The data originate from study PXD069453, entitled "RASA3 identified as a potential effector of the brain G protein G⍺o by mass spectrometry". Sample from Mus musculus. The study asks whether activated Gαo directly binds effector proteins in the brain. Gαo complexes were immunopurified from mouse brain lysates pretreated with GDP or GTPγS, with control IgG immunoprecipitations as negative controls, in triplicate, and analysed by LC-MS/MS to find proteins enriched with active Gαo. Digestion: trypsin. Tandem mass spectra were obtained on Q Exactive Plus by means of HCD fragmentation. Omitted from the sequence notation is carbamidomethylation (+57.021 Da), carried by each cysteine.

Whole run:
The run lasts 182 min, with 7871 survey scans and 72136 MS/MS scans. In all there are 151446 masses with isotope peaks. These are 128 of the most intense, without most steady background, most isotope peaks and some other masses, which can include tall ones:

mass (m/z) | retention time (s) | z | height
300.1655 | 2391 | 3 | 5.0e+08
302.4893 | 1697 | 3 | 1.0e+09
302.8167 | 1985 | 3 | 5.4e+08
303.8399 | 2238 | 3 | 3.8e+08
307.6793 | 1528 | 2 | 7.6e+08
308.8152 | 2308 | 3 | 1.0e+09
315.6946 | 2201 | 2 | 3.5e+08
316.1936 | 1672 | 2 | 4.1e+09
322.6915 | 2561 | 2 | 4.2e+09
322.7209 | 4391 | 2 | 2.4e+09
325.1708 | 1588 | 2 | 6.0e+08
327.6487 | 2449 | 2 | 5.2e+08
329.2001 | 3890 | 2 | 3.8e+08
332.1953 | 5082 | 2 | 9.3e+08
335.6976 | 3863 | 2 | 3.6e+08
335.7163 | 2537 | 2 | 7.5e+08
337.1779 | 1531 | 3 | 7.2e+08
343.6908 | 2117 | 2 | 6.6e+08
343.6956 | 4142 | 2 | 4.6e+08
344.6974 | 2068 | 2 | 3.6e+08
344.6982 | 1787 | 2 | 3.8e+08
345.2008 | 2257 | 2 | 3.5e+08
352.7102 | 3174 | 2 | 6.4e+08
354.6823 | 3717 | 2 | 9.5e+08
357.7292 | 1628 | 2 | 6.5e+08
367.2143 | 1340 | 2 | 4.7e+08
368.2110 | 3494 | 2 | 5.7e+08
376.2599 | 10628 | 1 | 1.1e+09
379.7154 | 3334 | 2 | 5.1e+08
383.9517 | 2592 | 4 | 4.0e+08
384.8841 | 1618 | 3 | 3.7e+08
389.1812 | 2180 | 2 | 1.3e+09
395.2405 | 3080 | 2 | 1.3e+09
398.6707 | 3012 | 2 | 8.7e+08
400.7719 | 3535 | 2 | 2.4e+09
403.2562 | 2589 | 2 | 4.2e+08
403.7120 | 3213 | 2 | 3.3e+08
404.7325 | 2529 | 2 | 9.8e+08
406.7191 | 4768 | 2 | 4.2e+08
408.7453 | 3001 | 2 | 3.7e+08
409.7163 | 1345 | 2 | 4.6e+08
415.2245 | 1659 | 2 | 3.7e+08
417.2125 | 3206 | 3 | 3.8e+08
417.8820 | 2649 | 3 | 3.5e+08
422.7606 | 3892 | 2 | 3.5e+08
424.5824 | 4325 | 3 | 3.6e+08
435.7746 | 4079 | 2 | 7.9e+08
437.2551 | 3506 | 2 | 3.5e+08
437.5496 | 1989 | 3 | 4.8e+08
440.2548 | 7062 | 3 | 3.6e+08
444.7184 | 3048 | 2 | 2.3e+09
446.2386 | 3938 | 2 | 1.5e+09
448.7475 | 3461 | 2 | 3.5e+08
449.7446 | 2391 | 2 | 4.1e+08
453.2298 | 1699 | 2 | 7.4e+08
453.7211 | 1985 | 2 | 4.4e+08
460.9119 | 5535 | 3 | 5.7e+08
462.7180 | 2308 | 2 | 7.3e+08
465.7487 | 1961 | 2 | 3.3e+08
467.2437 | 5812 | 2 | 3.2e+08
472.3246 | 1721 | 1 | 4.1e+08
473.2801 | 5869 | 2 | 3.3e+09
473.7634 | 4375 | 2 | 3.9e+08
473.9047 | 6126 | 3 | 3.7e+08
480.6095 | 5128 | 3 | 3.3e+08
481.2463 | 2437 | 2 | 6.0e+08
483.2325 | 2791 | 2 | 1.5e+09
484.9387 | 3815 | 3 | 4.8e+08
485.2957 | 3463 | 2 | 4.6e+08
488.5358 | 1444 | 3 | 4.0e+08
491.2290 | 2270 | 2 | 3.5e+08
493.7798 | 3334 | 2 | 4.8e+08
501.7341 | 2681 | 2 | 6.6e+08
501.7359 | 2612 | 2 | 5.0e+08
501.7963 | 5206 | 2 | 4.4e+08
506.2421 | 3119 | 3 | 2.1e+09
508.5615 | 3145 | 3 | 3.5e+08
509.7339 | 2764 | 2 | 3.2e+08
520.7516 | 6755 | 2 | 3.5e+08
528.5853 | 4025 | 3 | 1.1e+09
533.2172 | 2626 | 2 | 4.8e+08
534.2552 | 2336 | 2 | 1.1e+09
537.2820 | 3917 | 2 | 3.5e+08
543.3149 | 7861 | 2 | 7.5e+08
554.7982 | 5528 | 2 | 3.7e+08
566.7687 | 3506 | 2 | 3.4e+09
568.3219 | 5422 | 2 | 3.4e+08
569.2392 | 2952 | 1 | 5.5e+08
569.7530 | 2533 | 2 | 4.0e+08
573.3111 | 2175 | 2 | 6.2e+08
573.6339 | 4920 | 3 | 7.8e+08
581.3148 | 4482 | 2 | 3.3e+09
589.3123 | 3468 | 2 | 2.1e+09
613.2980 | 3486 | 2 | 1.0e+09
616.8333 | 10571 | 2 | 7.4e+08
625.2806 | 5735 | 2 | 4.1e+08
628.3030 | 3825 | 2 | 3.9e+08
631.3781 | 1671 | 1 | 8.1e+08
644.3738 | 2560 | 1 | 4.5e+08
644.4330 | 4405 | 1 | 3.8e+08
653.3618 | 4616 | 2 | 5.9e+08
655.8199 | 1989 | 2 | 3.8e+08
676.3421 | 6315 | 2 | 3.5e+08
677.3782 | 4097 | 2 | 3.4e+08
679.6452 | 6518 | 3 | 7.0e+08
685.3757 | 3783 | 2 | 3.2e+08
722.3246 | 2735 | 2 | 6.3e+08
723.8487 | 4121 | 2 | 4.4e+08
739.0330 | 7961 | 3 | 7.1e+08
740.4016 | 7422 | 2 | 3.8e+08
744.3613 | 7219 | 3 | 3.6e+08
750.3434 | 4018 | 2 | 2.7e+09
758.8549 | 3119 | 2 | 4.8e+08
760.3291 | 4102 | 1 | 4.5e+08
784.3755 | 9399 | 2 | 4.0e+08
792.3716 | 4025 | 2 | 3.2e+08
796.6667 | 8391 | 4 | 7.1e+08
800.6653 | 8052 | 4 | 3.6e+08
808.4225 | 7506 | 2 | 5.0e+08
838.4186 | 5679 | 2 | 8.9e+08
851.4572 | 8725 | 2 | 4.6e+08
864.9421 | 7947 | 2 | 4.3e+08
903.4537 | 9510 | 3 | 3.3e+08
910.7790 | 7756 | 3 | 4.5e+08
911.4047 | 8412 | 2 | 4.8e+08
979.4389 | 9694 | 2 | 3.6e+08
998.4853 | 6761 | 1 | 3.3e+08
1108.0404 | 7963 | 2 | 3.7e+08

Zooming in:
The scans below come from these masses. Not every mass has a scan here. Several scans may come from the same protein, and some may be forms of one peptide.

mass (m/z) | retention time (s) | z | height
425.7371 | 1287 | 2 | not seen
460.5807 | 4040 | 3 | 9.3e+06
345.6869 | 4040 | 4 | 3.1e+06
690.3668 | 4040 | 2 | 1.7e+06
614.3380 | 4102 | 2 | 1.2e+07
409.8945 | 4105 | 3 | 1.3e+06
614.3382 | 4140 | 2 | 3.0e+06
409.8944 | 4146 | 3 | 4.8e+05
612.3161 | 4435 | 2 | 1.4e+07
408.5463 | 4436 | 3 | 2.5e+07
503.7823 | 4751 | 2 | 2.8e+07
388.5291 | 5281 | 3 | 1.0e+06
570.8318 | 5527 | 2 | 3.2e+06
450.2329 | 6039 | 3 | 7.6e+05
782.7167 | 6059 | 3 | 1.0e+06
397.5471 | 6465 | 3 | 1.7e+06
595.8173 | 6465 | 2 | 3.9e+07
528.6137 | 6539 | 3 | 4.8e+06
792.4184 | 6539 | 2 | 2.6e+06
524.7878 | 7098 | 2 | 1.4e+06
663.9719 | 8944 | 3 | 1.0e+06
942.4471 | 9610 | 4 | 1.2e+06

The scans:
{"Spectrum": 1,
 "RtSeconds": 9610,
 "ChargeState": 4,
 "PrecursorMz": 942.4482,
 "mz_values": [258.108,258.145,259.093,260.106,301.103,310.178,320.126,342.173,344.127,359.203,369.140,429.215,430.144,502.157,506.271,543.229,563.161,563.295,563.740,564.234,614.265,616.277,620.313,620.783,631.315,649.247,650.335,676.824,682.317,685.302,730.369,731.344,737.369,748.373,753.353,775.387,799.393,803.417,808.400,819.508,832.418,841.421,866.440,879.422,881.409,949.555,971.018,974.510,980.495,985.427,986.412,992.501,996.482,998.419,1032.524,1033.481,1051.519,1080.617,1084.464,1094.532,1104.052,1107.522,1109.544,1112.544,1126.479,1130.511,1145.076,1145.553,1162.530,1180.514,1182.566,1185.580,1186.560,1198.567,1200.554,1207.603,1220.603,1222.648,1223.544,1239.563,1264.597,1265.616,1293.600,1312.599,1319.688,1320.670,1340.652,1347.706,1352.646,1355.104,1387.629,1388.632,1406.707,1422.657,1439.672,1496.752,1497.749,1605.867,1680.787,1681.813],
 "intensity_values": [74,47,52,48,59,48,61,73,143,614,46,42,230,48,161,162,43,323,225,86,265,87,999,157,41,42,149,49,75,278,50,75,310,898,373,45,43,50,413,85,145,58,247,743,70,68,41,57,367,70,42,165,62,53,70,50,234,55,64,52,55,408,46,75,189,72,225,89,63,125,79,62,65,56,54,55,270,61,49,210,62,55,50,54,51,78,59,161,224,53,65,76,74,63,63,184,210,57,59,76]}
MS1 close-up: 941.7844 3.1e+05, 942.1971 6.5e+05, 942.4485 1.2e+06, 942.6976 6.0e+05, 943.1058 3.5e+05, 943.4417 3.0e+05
Fragment assignments: [(359.203, "y3"), (506.271, "y4"), (563.295, "y5"), (620.313, "y6"), (748.373, "y7"), (879.422, "y8"), (992.501, "y9"), (1107.522, "y10"), (1220.603, "y11"), (1319.688, "y12"), (1406.707, "y13"), (320.126, "b3"), (998.419, "b9"), (1126.479, "b10"), (563.740, "b10^2"), (1239.563, "b11"), (1352.646, "b12"), (676.824, "b12^2"), (1439.672, "b13"), (1680.787, "b15"), (1130.511, "b20^2"), (1223.544, "b22^2"), (342.173, "y3-NH3"), (730.369, "y7-H2O"), (731.344, "y7-NH3"), (1198.567, "y22-NH3^2"), (1422.657, "b13-NH3"), (1264.597, "b23-NH3^2"), (258.108, "EGA internal"), (260.106, "MQ internal")]
Proposed sequence: MTSHHFEGAQILSQLQCSGM[Oxidation]VSVLDLMQGGFPSR via the M+2 peak
Probability correct: 95%
Source protein: Unconventional myosin-VI (Myo6, Q64331)

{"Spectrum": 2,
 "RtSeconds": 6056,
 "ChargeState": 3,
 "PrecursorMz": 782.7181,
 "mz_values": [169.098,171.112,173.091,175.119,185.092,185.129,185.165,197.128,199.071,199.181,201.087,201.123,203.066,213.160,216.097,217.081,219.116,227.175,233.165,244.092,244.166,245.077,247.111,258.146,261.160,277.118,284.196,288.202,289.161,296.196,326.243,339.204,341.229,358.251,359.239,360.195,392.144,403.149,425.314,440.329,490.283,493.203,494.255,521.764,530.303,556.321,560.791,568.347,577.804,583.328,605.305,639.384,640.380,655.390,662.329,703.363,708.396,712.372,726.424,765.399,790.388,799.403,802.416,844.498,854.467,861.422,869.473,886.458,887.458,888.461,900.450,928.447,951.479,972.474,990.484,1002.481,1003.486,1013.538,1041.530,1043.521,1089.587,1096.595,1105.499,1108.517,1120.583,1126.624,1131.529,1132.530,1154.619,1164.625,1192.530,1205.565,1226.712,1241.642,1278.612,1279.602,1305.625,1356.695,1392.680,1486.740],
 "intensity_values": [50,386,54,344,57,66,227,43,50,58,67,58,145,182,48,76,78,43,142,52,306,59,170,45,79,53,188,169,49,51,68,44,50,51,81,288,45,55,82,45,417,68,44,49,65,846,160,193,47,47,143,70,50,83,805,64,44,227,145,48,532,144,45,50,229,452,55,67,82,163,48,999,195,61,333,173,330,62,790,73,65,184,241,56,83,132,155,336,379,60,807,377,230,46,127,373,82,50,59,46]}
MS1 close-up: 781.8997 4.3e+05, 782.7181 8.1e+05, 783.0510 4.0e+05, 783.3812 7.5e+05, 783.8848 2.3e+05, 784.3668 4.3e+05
Fragment assignments: [(175.119, "y1"), (288.202, "y2"), (359.239, "y3"), (490.283, "y4"), (605.305, "y5"), (662.329, "y6"), (790.388, "y7"), (861.422, "y8"), (990.484, "y9"), (1105.499, "y10"), (1192.530, "y11"), (1305.625, "y12"), (341.229, "b3"), (583.328, "b5"), (712.372, "b6"), (799.403, "b7"), (928.447, "b8"), (1041.530, "b9"), (1154.619, "b10"), (577.804, "b10^2"), (1241.642, "b11"), (1356.695, "b12"), (972.474, "y9-H2O"), (900.450, "a8"), (1013.538, "a9"), (1126.624, "a10"), (173.091, "EA-CO internal"), (185.129, "IA internal"), (199.071, "ES-H2O internal"), (199.181, "LI-CO internal"), (201.087, "EA internal"), (201.123, "IS internal"), (203.066, "SD internal"), (216.097, "NE-CO internal"), (217.081, "ES internal"), (227.175, "LI internal"), (244.092, "NE internal"), (245.077, "DE internal"), (403.149, "SDEA internal")]
Proposed sequence: RIAQNESELISDEAQGDMALR
Probability correct: 99%
Source protein: Unconventional myosin-VI (Myo6, Q64331)

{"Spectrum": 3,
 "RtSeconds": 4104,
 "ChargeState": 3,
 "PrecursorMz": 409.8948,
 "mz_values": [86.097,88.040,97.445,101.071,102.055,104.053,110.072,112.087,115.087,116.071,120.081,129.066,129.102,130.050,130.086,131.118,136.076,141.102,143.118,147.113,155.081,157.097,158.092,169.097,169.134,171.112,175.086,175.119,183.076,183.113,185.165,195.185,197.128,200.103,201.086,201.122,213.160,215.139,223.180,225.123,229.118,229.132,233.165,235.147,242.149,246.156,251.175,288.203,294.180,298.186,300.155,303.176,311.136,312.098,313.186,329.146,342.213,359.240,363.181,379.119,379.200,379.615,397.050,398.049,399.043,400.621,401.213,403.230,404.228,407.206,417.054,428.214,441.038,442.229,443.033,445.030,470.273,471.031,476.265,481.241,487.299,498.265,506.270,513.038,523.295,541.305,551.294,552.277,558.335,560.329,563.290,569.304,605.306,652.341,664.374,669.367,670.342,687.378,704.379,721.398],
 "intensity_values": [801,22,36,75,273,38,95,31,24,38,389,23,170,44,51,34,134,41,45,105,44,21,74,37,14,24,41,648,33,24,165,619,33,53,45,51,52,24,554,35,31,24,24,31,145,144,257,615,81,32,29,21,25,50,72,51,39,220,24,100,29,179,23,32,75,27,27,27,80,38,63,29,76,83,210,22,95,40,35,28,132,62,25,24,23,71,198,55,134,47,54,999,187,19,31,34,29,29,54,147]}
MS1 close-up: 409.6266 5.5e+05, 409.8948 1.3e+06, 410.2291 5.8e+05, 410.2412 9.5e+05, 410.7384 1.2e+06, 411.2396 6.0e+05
Fragment assignments: [(175.119, "y1"), (246.156, "y2"), (359.240, "y3"), (487.299, "y4"), (558.335, "y5"), (687.378, "y6"), (242.149, "b2"), (313.186, "b3"), (442.229, "b4"), (670.342, "b6"), (158.092, "y1-NH3"), (229.132, "y2-NH3"), (342.213, "y3-NH3"), (470.273, "y4-NH3"), (669.367, "y6-H2O"), (225.123, "b2-NH3"), (300.155, "AEV internal"), (311.136, "QAE-H2O internal"), (329.146, "QAE internal"), (428.214, "QAEV internal"), (86.097, "immonium L/I"), (101.071, "immonium Q"), (102.055, "immonium E"), (112.087, "immonium R-NH3")]
Proposed sequence: IQAEVEAQLAR
Probability correct: 99%
Source protein: Unconventional myosin-VI (Myo6, Q64331)

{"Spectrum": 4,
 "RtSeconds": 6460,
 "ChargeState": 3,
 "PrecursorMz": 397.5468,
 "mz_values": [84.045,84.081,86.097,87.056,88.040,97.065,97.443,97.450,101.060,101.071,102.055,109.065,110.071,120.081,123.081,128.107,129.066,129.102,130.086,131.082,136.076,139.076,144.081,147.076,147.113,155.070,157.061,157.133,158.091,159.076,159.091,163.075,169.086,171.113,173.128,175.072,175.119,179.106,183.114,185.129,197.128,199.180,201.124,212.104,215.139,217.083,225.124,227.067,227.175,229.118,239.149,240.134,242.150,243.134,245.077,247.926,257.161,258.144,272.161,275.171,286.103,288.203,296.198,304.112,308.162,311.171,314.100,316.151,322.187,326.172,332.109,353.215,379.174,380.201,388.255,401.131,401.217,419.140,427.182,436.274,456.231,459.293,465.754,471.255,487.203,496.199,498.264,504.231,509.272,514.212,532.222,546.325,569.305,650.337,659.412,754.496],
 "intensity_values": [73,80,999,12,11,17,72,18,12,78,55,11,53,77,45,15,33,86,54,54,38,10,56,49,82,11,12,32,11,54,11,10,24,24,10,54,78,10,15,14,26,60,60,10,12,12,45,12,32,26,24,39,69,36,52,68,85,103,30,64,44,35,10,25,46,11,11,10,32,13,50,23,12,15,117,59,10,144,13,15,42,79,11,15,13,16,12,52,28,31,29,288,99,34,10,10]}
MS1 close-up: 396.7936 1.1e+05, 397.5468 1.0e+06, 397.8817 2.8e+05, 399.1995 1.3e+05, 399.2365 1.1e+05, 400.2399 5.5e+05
Fragment assignments: [(147.113, "y1"), (275.171, "y2"), (388.255, "y3"), (459.293, "y4"), (546.325, "y5"), (659.412, "y6"), (175.072, "b2"), (304.112, "b3"), (419.140, "b4"), (532.222, "b5"), (129.102, "y1-H2O"), (130.086, "y1-NH3"), (257.161, "y2-H2O"), (258.144, "y2-NH3"), (157.061, "b2-H2O"), (286.103, "b3-H2O"), (401.131, "b4-H2O"), (514.212, "b5-H2O"), (147.076, "a2"), (504.231, "a5"), (131.082, "SA-CO internal"), (157.133, "AL-CO internal"), (159.076, "SA internal"), (173.128, "LS-CO internal"), (183.114, "LS-H2O internal"), (185.129, "AL internal"), (199.180, "LL-CO internal"), (201.124, "LS internal"), (217.083, "SE internal"), (227.067, "ED-H2O internal"), (227.175, "LL internal"), (229.118, "DL internal"), (242.150, "LQ internal"), (245.077, "ED internal"), (272.161, "LSA internal"), (314.100, "SED-H2O internal"), (332.109, "SED internal"), (84.045, "immonium E-H2O"), (84.081, "immonium K-NH3"), (86.097, "immonium L/I"), (88.040, "immonium D"), (101.071, "immonium Q"), (102.055, "immonium E")]
Proposed sequence: SSEDLLSALQK
Probability correct: 99%
Source protein: Unconventional myosin-VI (Myo6, Q64331)

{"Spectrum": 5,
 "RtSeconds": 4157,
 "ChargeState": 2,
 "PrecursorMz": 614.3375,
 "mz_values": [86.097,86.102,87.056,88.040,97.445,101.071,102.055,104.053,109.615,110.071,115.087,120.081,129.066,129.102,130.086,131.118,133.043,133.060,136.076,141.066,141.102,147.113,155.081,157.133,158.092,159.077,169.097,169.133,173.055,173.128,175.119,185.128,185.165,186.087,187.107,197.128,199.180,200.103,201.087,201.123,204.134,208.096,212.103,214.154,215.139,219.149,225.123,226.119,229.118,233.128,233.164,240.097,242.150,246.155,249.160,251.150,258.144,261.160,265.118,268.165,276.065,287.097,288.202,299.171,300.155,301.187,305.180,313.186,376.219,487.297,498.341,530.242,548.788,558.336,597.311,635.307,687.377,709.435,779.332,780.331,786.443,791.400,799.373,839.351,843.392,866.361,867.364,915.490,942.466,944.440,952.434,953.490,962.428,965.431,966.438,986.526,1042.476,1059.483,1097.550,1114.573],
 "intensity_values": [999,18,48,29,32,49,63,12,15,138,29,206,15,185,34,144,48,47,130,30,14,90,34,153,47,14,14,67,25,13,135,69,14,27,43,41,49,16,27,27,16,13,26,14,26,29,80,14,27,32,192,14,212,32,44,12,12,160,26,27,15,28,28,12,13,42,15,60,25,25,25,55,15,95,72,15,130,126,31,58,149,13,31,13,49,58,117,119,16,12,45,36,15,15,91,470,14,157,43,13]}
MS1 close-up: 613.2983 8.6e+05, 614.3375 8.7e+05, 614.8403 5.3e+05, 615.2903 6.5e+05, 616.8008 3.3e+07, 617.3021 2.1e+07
The same neutral mass as scan 3, in a different charge state. Recurring here: that scan's b2, b3, y1, y2, y4, y5 and y6.
Fragment assignments: [(175.119, "y1"), (246.155, "y2"), (487.297, "y4"), (558.336, "y5"), (687.377, "y6"), (786.443, "y7"), (915.490, "y8"), (986.526, "y9"), (1114.573, "y10"), (242.150, "b2"), (313.186, "b3"), (158.092, "y1-NH3"), (1097.550, "y10-NH3"), (548.788, "y10-H2O^2"), (225.123, "b2-NH3"), (214.154, "a2"), (157.133, "LA-CO internal"), (185.128, "LA internal"), (200.103, "QA internal"), (201.087, "AE internal"), (201.123, "EV-CO internal"), (229.118, "EV internal"), (300.155, "AEV internal"), (86.097, "immonium L/I"), (101.071, "immonium Q"), (102.055, "immonium E")]
Proposed sequence: IQAEVEAQLAR
Probability correct: 99%
Source protein: Unconventional myosin-VI (Myo6, Q64331)
Likely interfering peptide: LFVSGACDASAK/2 at m/z 613.30, with y1 147.113, b2 261.160, y3 305.180, y4 376.219, y8 779.332, y9 866.361, y10 965.431

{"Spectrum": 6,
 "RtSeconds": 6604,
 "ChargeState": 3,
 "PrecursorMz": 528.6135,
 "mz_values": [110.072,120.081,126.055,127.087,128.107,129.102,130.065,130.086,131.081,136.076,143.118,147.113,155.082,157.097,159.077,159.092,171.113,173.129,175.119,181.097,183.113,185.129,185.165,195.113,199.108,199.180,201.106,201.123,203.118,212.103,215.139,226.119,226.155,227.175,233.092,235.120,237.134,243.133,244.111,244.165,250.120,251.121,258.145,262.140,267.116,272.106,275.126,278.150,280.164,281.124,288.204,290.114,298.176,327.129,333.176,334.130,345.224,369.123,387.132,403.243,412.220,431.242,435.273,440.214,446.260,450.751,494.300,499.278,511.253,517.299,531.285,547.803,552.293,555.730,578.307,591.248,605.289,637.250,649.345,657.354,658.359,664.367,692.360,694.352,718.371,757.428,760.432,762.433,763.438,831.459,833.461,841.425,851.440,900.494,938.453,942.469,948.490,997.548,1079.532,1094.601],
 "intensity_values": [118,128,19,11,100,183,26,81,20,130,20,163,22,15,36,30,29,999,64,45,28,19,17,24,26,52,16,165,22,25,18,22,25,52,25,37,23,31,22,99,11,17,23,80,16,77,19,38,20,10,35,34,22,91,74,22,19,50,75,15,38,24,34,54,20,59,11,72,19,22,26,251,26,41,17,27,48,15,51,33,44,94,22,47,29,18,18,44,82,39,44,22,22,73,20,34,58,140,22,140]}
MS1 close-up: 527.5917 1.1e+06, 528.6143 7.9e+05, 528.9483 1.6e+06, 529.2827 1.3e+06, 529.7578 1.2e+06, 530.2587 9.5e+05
Fragment assignments: [(147.113, "y1"), (262.140, "y2"), (333.176, "y3"), (446.260, "y4"), (517.299, "y5"), (664.367, "y6"), (763.438, "y7"), (900.494, "y8"), (450.751, "y8^2"), (997.548, "y9"), (499.278, "y9^2"), (1094.601, "y10"), (547.803, "y10^2"), (692.360, "y13^2"), (201.123, "b2"), (258.145, "b3"), (129.102, "y1-H2O"), (130.086, "y1-NH3"), (183.113, "b2-H2O"), (173.129, "a2"), (131.081, "GT-CO internal"), (143.118, "LG-CO internal"), (159.077, "GT internal"), (171.113, "LG internal"), (185.129, "AI internal"), (195.113, "PP internal"), (235.120, "PH internal"), (237.134, "HV internal"), (431.242, "PPHV internal"), (552.293, "PHVFA internal"), (578.307, "PPHVF internal"), (649.345, "PPHVFA internal"), (110.072, "immonium H"), (120.081, "immonium F")]
Proposed sequence: SLGTMPPHVFAIADK
Probability correct: 99%
Source protein: Unconventional myosin-VI (Myo6, Q64331)

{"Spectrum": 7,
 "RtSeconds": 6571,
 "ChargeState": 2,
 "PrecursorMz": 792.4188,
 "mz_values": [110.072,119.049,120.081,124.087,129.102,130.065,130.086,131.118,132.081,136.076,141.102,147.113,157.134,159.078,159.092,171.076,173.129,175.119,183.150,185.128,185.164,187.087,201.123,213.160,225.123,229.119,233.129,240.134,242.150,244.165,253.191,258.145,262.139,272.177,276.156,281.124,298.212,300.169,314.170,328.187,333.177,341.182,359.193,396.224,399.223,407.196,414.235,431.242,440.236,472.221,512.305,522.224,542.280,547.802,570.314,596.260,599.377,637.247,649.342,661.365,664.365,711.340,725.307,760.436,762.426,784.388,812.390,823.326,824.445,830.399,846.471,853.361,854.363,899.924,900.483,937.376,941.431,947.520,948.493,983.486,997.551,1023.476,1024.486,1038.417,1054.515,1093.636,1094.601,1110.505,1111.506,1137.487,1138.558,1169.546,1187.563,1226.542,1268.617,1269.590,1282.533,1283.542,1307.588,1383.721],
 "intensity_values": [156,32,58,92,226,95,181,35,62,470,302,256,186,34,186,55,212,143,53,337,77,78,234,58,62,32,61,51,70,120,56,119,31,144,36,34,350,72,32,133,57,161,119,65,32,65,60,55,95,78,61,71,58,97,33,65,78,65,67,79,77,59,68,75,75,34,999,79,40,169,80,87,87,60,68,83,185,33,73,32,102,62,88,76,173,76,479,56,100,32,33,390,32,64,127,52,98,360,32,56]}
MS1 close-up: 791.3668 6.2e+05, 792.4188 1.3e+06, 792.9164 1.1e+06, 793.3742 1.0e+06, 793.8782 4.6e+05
The same neutral mass as scan 6, in a different charge state. Recurring here: scan 6's y1, y2, y3, y6, y8, y9, y10 and y10^2.
Fragment assignments: [(147.113, "y1"), (262.139, "y2"), (333.177, "y3"), (664.365, "y6"), (900.483, "y8"), (997.551, "y9"), (1094.601, "y10"), (547.802, "y10^2"), (1383.721, "y13"), (201.123, "b2"), (258.145, "b3"), (359.193, "b4"), (1138.558, "b11"), (129.102, "y1-H2O"), (130.086, "y1-NH3"), (240.134, "b3-H2O"), (341.182, "b4-H2O"), (472.221, "b5-H2O"), (173.129, "a2"), (431.242, "PPHV internal"), (649.342, "PPHVFA internal"), (110.072, "immonium H"), (120.081, "immonium F")]
Proposed sequence: SLGTMPPHVFAIADK
Probability correct: 99%
Source protein: Unconventional myosin-VI (Myo6, Q64331)

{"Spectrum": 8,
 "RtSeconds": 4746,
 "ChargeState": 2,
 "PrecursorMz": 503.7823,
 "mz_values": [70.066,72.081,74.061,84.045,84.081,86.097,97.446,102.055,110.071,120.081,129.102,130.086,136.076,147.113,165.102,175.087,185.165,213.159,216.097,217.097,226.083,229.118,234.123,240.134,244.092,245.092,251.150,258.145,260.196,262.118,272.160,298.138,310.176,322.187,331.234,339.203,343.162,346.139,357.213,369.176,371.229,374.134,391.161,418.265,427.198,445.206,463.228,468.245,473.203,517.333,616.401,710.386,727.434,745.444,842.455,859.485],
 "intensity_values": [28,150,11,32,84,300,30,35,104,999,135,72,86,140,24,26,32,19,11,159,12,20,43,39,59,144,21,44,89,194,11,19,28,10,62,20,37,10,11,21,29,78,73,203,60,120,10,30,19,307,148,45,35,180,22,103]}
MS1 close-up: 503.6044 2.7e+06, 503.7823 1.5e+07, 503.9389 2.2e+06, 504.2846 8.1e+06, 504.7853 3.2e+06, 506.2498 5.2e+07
Fragment assignments: [(147.113, "y1"), (260.196, "y2"), (331.234, "y3"), (418.265, "y4"), (517.333, "y5"), (616.401, "y6"), (745.444, "y7"), (859.485, "y8"), (262.118, "b2"), (391.161, "b3"), (129.102, "y1-H2O"), (130.086, "y1-NH3"), (727.434, "y7-H2O"), (245.092, "b2-NH3"), (374.134, "b3-NH3"), (473.203, "b4-NH3"), (234.123, "a2"), (216.097, "NE-CO internal"), (226.083, "NE-H2O internal"), (229.118, "EV internal"), (240.134, "VSA-H2O internal"), (244.092, "NE internal"), (258.145, "VSA internal"), (272.160, "SAL internal"), (343.162, "NEV internal"), (357.213, "VVSA internal"), (371.229, "VSAL internal"), (72.081, "immonium V"), (84.045, "immonium E-H2O"), (84.081, "immonium K-NH3"), (86.097, "immonium L/I"), (102.055, "immonium E"), (120.081, "immonium F")]
Proposed sequence: FNEVVSALK
Probability correct: 99%
Source protein: Unconventional myosin-VI (Myo6, Q64331)

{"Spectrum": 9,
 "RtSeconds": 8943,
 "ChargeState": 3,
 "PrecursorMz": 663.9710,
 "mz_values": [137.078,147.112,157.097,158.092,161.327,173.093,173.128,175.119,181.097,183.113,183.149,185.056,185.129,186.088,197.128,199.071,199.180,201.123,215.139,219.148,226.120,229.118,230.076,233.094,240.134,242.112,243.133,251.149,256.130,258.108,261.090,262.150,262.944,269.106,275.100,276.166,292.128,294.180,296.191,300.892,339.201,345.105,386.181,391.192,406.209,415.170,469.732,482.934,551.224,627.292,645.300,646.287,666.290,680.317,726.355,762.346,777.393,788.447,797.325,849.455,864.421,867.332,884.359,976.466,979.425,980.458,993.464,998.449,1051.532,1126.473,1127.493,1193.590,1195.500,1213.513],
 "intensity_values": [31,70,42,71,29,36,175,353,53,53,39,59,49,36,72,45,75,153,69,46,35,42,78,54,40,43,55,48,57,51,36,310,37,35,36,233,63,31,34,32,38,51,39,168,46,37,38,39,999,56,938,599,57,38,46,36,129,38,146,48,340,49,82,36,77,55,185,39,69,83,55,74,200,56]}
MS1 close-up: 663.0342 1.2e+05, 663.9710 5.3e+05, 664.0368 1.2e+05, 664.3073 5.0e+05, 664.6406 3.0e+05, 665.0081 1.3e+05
Fragment assignments: [(175.119, "y1"), (262.150, "y2"), (391.192, "y3"), (551.224, "y4"), (777.393, "y6"), (864.421, "y7"), (993.464, "y8"), (1193.590, "y10"), (230.076, "b2"), (345.105, "b3"), (666.290, "b6"), (797.325, "b7"), (884.359, "b8"), (1126.473, "b10"), (1213.513, "b11"), (158.092, "y1-NH3"), (646.287, "y5-H2O"), (867.332, "b8-NH3"), (979.425, "b9-H2O"), (1195.500, "b11-H2O"), (173.128, "SL-CO internal"), (183.113, "SL-H2O internal"), (185.129, "AL internal"), (201.123, "SL internal"), (215.139, "LE-CO internal"), (243.133, "LE internal"), (251.149, "LH internal"), (269.106, "HM internal")]
Proposed sequence: N[Deamidated]NDALHMSLESLICESR
Probability correct: 65%
Other contenders: NN[Deamidated]DALHMSLESLICESR 35%
Positional isomers that this scan does not fully resolve.
Source protein: Unconventional myosin-VI (Myo6, Q64331)

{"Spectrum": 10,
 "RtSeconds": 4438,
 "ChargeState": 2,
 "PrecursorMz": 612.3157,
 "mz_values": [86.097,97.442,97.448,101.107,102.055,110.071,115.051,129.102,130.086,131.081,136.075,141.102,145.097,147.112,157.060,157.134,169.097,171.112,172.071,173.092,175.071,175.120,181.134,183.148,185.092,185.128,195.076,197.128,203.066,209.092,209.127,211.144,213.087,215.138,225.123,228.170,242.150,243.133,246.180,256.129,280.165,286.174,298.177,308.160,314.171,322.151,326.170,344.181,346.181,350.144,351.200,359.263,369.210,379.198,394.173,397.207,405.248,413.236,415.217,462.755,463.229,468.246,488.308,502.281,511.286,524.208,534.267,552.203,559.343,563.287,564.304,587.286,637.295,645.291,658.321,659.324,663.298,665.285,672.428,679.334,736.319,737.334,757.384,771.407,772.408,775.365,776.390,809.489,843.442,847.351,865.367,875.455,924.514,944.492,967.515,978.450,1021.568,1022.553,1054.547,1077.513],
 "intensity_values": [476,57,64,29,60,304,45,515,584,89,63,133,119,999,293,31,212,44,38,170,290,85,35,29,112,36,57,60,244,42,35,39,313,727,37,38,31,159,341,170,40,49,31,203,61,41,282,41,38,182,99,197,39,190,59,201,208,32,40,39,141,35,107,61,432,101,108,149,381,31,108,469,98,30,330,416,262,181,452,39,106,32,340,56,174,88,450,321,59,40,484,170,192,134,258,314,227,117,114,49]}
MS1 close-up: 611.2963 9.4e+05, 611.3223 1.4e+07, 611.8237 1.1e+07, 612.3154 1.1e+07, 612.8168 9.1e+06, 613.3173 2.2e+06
Fragment assignments: [(147.112, "y1"), (246.180, "y2"), (359.263, "y3"), (488.308, "y4"), (559.343, "y5"), (672.428, "y6"), (809.489, "y7"), (405.248, "y7^2"), (924.514, "y8"), (462.755, "y8^2"), (1021.568, "y9"), (511.286, "y9^2"), (203.066, "b2"), (552.203, "b5"), (665.285, "b6"), (736.319, "b7"), (865.367, "b8"), (978.450, "b9"), (1077.513, "b10"), (129.102, "y1-H2O"), (130.086, "y1-NH3"), (228.170, "y2-H2O"), (502.281, "y9-H2O^2"), (847.351, "b8-H2O"), (175.071, "a2"), (524.208, "a5"), (637.295, "a6"), (157.134, "LA-CO internal"), (185.092, "DP-CO internal"), (185.128, "LA internal"), (213.087, "DP internal"), (215.138, "EL-CO internal"), (225.123, "EL-H2O internal"), (243.133, "EL internal"), (314.171, "LAE internal"), (350.144, "PDH internal"), (413.236, "AELV internal"), (463.229, "PDHL internal"), (534.267, "PDHLA internal"), (86.097, "immonium L/I"), (101.107, "immonium K"), (102.055, "immonium E"), (110.071, "immonium H")]
Proposed sequence: SDPDHLAELVK
Probability correct: 99%
Source protein: Unconventional myosin-VI (Myo6, Q64331)

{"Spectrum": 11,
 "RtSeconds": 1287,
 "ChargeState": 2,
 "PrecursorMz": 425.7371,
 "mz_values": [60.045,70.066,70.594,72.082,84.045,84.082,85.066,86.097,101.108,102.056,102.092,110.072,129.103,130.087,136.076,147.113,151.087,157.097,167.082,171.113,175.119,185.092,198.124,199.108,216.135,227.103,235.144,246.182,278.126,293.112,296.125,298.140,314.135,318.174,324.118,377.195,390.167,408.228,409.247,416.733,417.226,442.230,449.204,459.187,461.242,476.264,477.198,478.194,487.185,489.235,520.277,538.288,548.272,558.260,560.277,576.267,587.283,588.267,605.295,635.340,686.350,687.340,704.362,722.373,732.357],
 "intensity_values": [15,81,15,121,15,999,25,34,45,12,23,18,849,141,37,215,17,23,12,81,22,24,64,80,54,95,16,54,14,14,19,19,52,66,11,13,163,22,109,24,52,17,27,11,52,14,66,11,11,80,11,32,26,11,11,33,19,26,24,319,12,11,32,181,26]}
Fragment assignments: [(147.113, "y1"), (246.182, "y2"), (409.247, "y3"), (538.288, "y4"), (635.340, "y5"), (318.174, "y5^2"), (722.373, "y6"), (216.135, "b2"), (442.230, "b4"), (605.295, "b5"), (704.362, "b6"), (129.103, "y1-H2O"), (130.087, "y1-NH3"), (520.277, "y4-H2O"), (198.124, "b2-H2O"), (199.108, "b2-NH3"), (587.283, "b5-H2O"), (588.267, "b5-NH3"), (686.350, "b6-H2O"), (687.340, "b6-NH3"), (101.108, "a1"), (416.733, "precursor-H2O^2"), (417.226, "precursor-NH3^2"), (296.125, "SPE-H2O internal"), (314.135, "SPE internal"), (390.167, "PEY internal"), (477.198, "SPEY internal"), (489.235, "PEYV internal"), (60.045, "immonium S"), (70.066, "immonium P"), (72.082, "immonium V"), (84.045, "immonium E-H2O"), (84.082, "immonium K-NH3"), (102.056, "immonium E"), (136.076, "immonium Y")]
Proposed sequence: KSPEYVK
Probability correct: 99%
Source protein: Unconventional myosin-VI (Myo6, Q64331)

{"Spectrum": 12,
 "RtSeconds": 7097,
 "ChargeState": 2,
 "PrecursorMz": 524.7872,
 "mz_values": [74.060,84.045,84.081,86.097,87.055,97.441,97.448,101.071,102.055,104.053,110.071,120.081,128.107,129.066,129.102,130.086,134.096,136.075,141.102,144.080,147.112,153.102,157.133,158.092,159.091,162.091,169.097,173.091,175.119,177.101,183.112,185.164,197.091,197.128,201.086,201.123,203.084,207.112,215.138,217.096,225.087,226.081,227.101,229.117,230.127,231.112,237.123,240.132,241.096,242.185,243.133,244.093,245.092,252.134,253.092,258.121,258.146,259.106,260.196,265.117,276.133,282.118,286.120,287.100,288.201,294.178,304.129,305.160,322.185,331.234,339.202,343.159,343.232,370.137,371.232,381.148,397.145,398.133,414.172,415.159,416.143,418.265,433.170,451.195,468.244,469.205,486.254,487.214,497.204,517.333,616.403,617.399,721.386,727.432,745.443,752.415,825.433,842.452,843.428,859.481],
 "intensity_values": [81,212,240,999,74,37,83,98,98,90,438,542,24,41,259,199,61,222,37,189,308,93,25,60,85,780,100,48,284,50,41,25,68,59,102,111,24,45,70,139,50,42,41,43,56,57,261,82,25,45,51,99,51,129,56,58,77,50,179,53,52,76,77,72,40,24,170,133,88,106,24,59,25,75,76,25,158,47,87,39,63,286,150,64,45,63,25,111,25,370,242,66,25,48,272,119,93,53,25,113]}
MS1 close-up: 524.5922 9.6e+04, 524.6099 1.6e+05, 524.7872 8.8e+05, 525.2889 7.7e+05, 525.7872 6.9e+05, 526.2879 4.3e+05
Against scan 8, this peptide measures about 42.01 Da heavier. Shared peaks include that scan's y1, y2, y3, y4, y5, y6, y7 and y8. Moved by the same mass: that scan's b2 to 304.129, b3 to 433.170.
Fragment assignments: [(147.112, "y1"), (260.196, "y2"), (331.234, "y3"), (418.265, "y4"), (517.333, "y5"), (616.403, "y6"), (745.443, "y7"), (859.481, "y8"), (304.129, "b2"), (433.170, "b3"), (129.102, "y1-H2O"), (130.086, "y1-NH3"), (242.185, "y2-H2O"), (201.123, "y4-NH3^2"), (727.432, "y7-H2O"), (842.452, "y8-NH3"), (286.120, "b2-H2O"), (287.100, "b2-NH3"), (415.159, "b3-H2O"), (416.143, "b3-NH3"), (162.091, "a1"), (276.133, "a2"), (226.081, "NE-H2O internal"), (229.117, "EV internal"), (240.132, "VSA-H2O internal"), (244.093, "NE internal"), (258.146, "VSA internal"), (343.159, "NEV internal"), (84.045, "immonium E-H2O"), (84.081, "immonium K-NH3"), (86.097, "immonium L/I"), (87.055, "immonium N"), (102.055, "immonium E"), (120.081, "immonium F")]
Proposed sequence: [Acetyl]-FNEVVSALK
Probability correct: 75%
Source protein: Unconventional myosin-VI (Myo6, Q64331), if the peptide is right

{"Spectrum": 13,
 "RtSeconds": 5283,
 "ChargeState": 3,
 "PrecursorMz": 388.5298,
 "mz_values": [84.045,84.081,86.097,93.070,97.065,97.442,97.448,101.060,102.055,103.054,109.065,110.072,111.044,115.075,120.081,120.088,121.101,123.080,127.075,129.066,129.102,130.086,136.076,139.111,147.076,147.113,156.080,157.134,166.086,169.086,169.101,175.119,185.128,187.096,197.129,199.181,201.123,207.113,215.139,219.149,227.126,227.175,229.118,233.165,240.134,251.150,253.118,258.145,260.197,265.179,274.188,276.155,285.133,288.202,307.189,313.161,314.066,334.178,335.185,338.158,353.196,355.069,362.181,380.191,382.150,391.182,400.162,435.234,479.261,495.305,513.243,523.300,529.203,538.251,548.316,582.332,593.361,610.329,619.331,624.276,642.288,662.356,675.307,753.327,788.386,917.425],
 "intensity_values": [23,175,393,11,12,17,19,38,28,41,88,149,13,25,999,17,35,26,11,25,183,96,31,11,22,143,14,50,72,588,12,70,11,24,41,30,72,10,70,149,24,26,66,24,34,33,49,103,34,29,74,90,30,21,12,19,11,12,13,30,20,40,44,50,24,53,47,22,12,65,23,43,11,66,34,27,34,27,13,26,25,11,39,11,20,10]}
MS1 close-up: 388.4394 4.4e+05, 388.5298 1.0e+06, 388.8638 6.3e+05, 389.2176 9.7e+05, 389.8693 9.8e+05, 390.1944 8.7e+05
Fragment assignments: [(147.113, "y1"), (276.155, "y2"), (391.182, "y3"), (538.251, "y4"), (675.307, "y5"), (338.158, "y5^2"), (788.386, "y6"), (129.102, "y1-H2O"), (130.086, "y1-NH3"), (258.145, "y2-H2O"), (219.149, "a2"), (201.123, "VE-CO internal"), (229.118, "VE internal"), (251.150, "IH internal"), (285.133, "HF internal"), (362.181, "EIH-H2O internal"), (380.191, "EIH internal"), (400.162, "HFN[Deamidated] internal"), (479.261, "VEIH internal"), (513.243, "IHFN[Deamidated] internal"), (529.203, "HFN[Deamidated]E internal"), (84.045, "immonium E-H2O"), (84.081, "immonium K-NH3"), (86.097, "immonium L/I"), (102.055, "immonium E"), (110.072, "immonium H"), (120.081, "immonium F")]
Proposed sequence: FVEIHFN[Deamidated]EK
Probability correct: 98%
Source protein: Unconventional myosin-VI (Myo6, Q64331)

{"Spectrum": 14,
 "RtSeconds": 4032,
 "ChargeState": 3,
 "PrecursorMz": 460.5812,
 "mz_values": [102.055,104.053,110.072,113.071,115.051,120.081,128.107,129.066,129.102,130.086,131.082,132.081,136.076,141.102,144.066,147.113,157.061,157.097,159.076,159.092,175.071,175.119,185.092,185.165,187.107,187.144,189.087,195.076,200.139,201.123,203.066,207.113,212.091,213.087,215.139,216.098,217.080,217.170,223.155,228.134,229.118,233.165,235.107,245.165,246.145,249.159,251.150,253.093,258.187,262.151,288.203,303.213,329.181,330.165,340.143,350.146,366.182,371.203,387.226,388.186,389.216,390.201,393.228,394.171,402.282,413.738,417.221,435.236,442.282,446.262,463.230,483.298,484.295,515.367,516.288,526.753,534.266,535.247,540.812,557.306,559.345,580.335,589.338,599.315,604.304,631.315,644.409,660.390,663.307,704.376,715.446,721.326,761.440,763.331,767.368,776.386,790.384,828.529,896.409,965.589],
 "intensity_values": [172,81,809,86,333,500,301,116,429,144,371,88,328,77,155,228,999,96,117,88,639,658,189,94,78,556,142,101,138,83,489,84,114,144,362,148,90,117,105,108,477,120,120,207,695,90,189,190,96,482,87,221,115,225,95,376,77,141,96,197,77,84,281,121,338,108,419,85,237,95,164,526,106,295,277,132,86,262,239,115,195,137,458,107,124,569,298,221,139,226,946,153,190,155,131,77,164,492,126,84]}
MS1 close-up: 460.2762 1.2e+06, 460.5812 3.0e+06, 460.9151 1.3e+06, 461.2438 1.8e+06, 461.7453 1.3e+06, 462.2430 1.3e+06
Against scan 10, the neutral mass is about 156.10 Da heavier. Recurring here: that scan's b2. Moved by the same mass: that scan's y1 to 303.213 (y2 here), y2 to 402.282 (y3 here), y3 to 515.367 (y4 here), y4 to 644.409 (y5 here), y5 to 715.446 (y6 here).
Fragment assignments: [(175.119, "y1"), (303.213, "y2"), (402.282, "y3"), (515.367, "y4"), (258.187, "y4^2"), (644.409, "y5"), (715.446, "y6"), (828.529, "y7"), (965.589, "y8"), (483.298, "y8^2"), (540.812, "y9^2"), (589.338, "y10^2"), (393.228, "y10^3"), (203.066, "b2"), (580.335, "y10-H2O^2"), (175.071, "a2"), (350.146, "PDH internal"), (463.230, "PDHL internal"), (534.266, "PDHLA internal"), (663.307, "PDHLAE internal"), (102.055, "immonium E"), (110.072, "immonium H")]
Proposed sequence: SDPDHLAELVKR
Probability correct: 99%
Source protein: Unconventional myosin-VI (Myo6, Q64331)

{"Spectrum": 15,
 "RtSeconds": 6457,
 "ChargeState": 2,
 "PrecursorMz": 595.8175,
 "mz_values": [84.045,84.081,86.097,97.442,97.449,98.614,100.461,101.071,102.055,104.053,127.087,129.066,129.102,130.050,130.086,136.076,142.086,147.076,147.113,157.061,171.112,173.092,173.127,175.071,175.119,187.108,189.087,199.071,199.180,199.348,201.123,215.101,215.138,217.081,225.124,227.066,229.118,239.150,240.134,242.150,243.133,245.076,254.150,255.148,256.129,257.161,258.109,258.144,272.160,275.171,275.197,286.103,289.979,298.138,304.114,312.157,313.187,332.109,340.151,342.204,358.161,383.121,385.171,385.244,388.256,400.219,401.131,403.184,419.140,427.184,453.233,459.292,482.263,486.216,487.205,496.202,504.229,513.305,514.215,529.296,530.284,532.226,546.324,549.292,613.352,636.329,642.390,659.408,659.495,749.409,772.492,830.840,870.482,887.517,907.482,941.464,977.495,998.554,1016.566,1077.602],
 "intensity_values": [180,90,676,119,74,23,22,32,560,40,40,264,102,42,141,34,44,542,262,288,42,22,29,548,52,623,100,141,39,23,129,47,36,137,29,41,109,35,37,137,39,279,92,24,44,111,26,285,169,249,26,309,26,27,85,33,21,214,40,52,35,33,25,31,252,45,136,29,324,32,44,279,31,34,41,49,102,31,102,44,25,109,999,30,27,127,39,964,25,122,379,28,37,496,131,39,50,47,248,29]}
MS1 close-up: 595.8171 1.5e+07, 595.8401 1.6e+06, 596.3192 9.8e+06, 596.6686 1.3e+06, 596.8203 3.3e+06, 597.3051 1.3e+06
The same neutral mass as scan 4, in a different charge state and at about the same time. Shared peaks include that scan's b4, b5, y1, y2, y3, y4, y5 and y6.
Fragment assignments: [(147.113, "y1"), (275.171, "y2"), (388.256, "y3"), (459.292, "y4"), (546.324, "y5"), (659.408, "y6"), (772.492, "y7"), (887.517, "y8"), (1016.566, "y9"), (175.071, "b2"), (304.114, "b3"), (419.140, "b4"), (532.226, "b5"), (129.102, "y1-H2O"), (130.086, "y1-NH3"), (257.161, "y2-H2O"), (258.144, "y2-NH3"), (529.296, "y5-NH3"), (998.554, "y9-H2O"), (157.061, "b2-H2O"), (286.103, "b3-H2O"), (401.131, "b4-H2O"), (514.215, "b5-H2O"), (147.076, "a2"), (504.229, "a5"), (173.127, "LS-CO internal"), (189.087, "SE-CO internal"), (199.071, "SE-H2O internal"), (201.123, "LS internal"), (217.081, "SE internal"), (227.066, "ED-H2O internal"), (229.118, "DL internal"), (242.150, "LQ internal"), (245.076, "ED internal"), (254.150, "LSA-H2O internal"), (272.160, "LSA internal"), (313.187, "ALQ internal"), (332.109, "SED internal"), (340.151, "EDL-H2O internal"), (342.204, "DLL internal"), (358.161, "EDL internal"), (385.244, "LLSA internal"), (400.219, "SALQ internal"), (84.045, "immonium E-H2O"), (84.081, "immonium K-NH3"), (86.097, "immonium L/I"), (101.071, "immonium Q"), (102.055, "immonium E")]
Proposed sequence: SSEDLLSALQK
Probability correct: 99%
Source protein: Unconventional myosin-VI (Myo6, Q64331)

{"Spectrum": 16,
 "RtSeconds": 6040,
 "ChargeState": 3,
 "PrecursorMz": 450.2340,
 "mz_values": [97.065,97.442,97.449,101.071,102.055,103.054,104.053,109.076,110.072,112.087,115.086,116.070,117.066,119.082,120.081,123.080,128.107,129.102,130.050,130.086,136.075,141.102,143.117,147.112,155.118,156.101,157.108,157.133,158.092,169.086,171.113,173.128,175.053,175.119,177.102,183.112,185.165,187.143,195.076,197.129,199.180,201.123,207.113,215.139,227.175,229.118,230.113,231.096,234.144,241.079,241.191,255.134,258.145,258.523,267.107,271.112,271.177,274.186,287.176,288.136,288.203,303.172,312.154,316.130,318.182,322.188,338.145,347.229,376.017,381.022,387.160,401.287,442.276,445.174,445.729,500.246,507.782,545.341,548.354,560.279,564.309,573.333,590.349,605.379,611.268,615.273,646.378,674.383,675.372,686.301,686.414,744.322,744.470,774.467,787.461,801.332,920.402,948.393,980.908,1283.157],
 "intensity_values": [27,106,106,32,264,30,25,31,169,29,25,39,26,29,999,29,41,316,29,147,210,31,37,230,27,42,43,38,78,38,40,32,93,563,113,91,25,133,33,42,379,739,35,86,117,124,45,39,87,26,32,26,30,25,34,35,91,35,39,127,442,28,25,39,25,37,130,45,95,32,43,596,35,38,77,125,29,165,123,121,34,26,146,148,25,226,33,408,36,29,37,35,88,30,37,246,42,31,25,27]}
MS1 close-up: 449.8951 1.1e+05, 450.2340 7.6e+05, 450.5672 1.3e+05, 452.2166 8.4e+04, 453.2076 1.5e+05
Fragment assignments: [(175.119, "y1"), (288.203, "y2"), (401.287, "y3"), (548.354, "y4"), (605.379, "y5"), (229.118, "b2"), (500.246, "b4"), (615.273, "b5"), (744.322, "b6"), (801.332, "b7"), (157.108, "y1-H2O"), (158.092, "y1-NH3"), (271.177, "y2-NH3"), (201.123, "a2"), (199.180, "II-CO internal"), (227.175, "II internal"), (318.182, "GFI internal"), (387.160, "RDD internal"), (102.055, "immonium E"), (112.087, "immonium R-NH3"), (120.081, "immonium F")]
Proposed sequence: N[Deamidated]LRDDEGFIIR
Probability correct: 98%
Source protein: Unconventional myosin-VI (Myo6, Q64331)

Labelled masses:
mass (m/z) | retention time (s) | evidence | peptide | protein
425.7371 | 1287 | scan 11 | KSPEYVK | Myo6
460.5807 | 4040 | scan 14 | SDPDHLAELVKR | Myo6
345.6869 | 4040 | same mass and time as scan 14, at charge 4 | SDPDHLAELVKR | Myo6
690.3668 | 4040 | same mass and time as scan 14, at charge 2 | SDPDHLAELVKR | Myo6
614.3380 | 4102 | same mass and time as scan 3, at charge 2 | IQAEVEAQLAR | Myo6
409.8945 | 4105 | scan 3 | IQAEVEAQLAR | Myo6
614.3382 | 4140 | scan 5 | IQAEVEAQLAR | Myo6
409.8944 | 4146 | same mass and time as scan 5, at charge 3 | IQAEVEAQLAR | Myo6
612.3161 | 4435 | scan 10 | SDPDHLAELVK | Myo6
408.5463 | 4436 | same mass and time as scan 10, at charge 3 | SDPDHLAELVK | Myo6
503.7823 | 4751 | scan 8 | FNEVVSALK | Myo6
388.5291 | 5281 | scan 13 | FVEIHFN[Deamidated]EK | Myo6
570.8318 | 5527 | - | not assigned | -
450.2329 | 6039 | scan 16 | N[Deamidated]LRDDEGFIIR | Myo6
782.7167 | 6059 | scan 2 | RIAQNESELISDEAQGDMALR | Myo6
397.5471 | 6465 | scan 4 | SSEDLLSALQK | Myo6
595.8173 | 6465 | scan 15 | SSEDLLSALQK | Myo6
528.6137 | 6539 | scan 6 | SLGTMPPHVFAIADK | Myo6
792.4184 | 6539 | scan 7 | SLGTMPPHVFAIADK | Myo6
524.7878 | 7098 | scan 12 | [Acetyl]-FNEVVSALK (uncertain) | Myo6, if the peptide is right
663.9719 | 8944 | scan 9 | N[Deamidated]NDALHMSLESLICESR (site uncertain) | Myo6
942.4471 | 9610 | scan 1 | MTSHHFEGAQILSQLQCSGM[Oxidation]VSVLDLMQGGFPSR via the M+2 peak | Myo6

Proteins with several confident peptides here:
- Scans 1, 2, 3, 4, 5, 6, 7, 8, 9, 10, 11, 13, 14, 15 and 16: 12 peptides of Unconventional myosin-VI (Myo6, Q64331). These scans cover residues 119-133, 209-217, 296-302, 570-580, 597-613, 675-708, 772-783, 853-861, 905-915, 981-991 and 1015-1035 of its 1262 residues. Scan 12 may belong here too.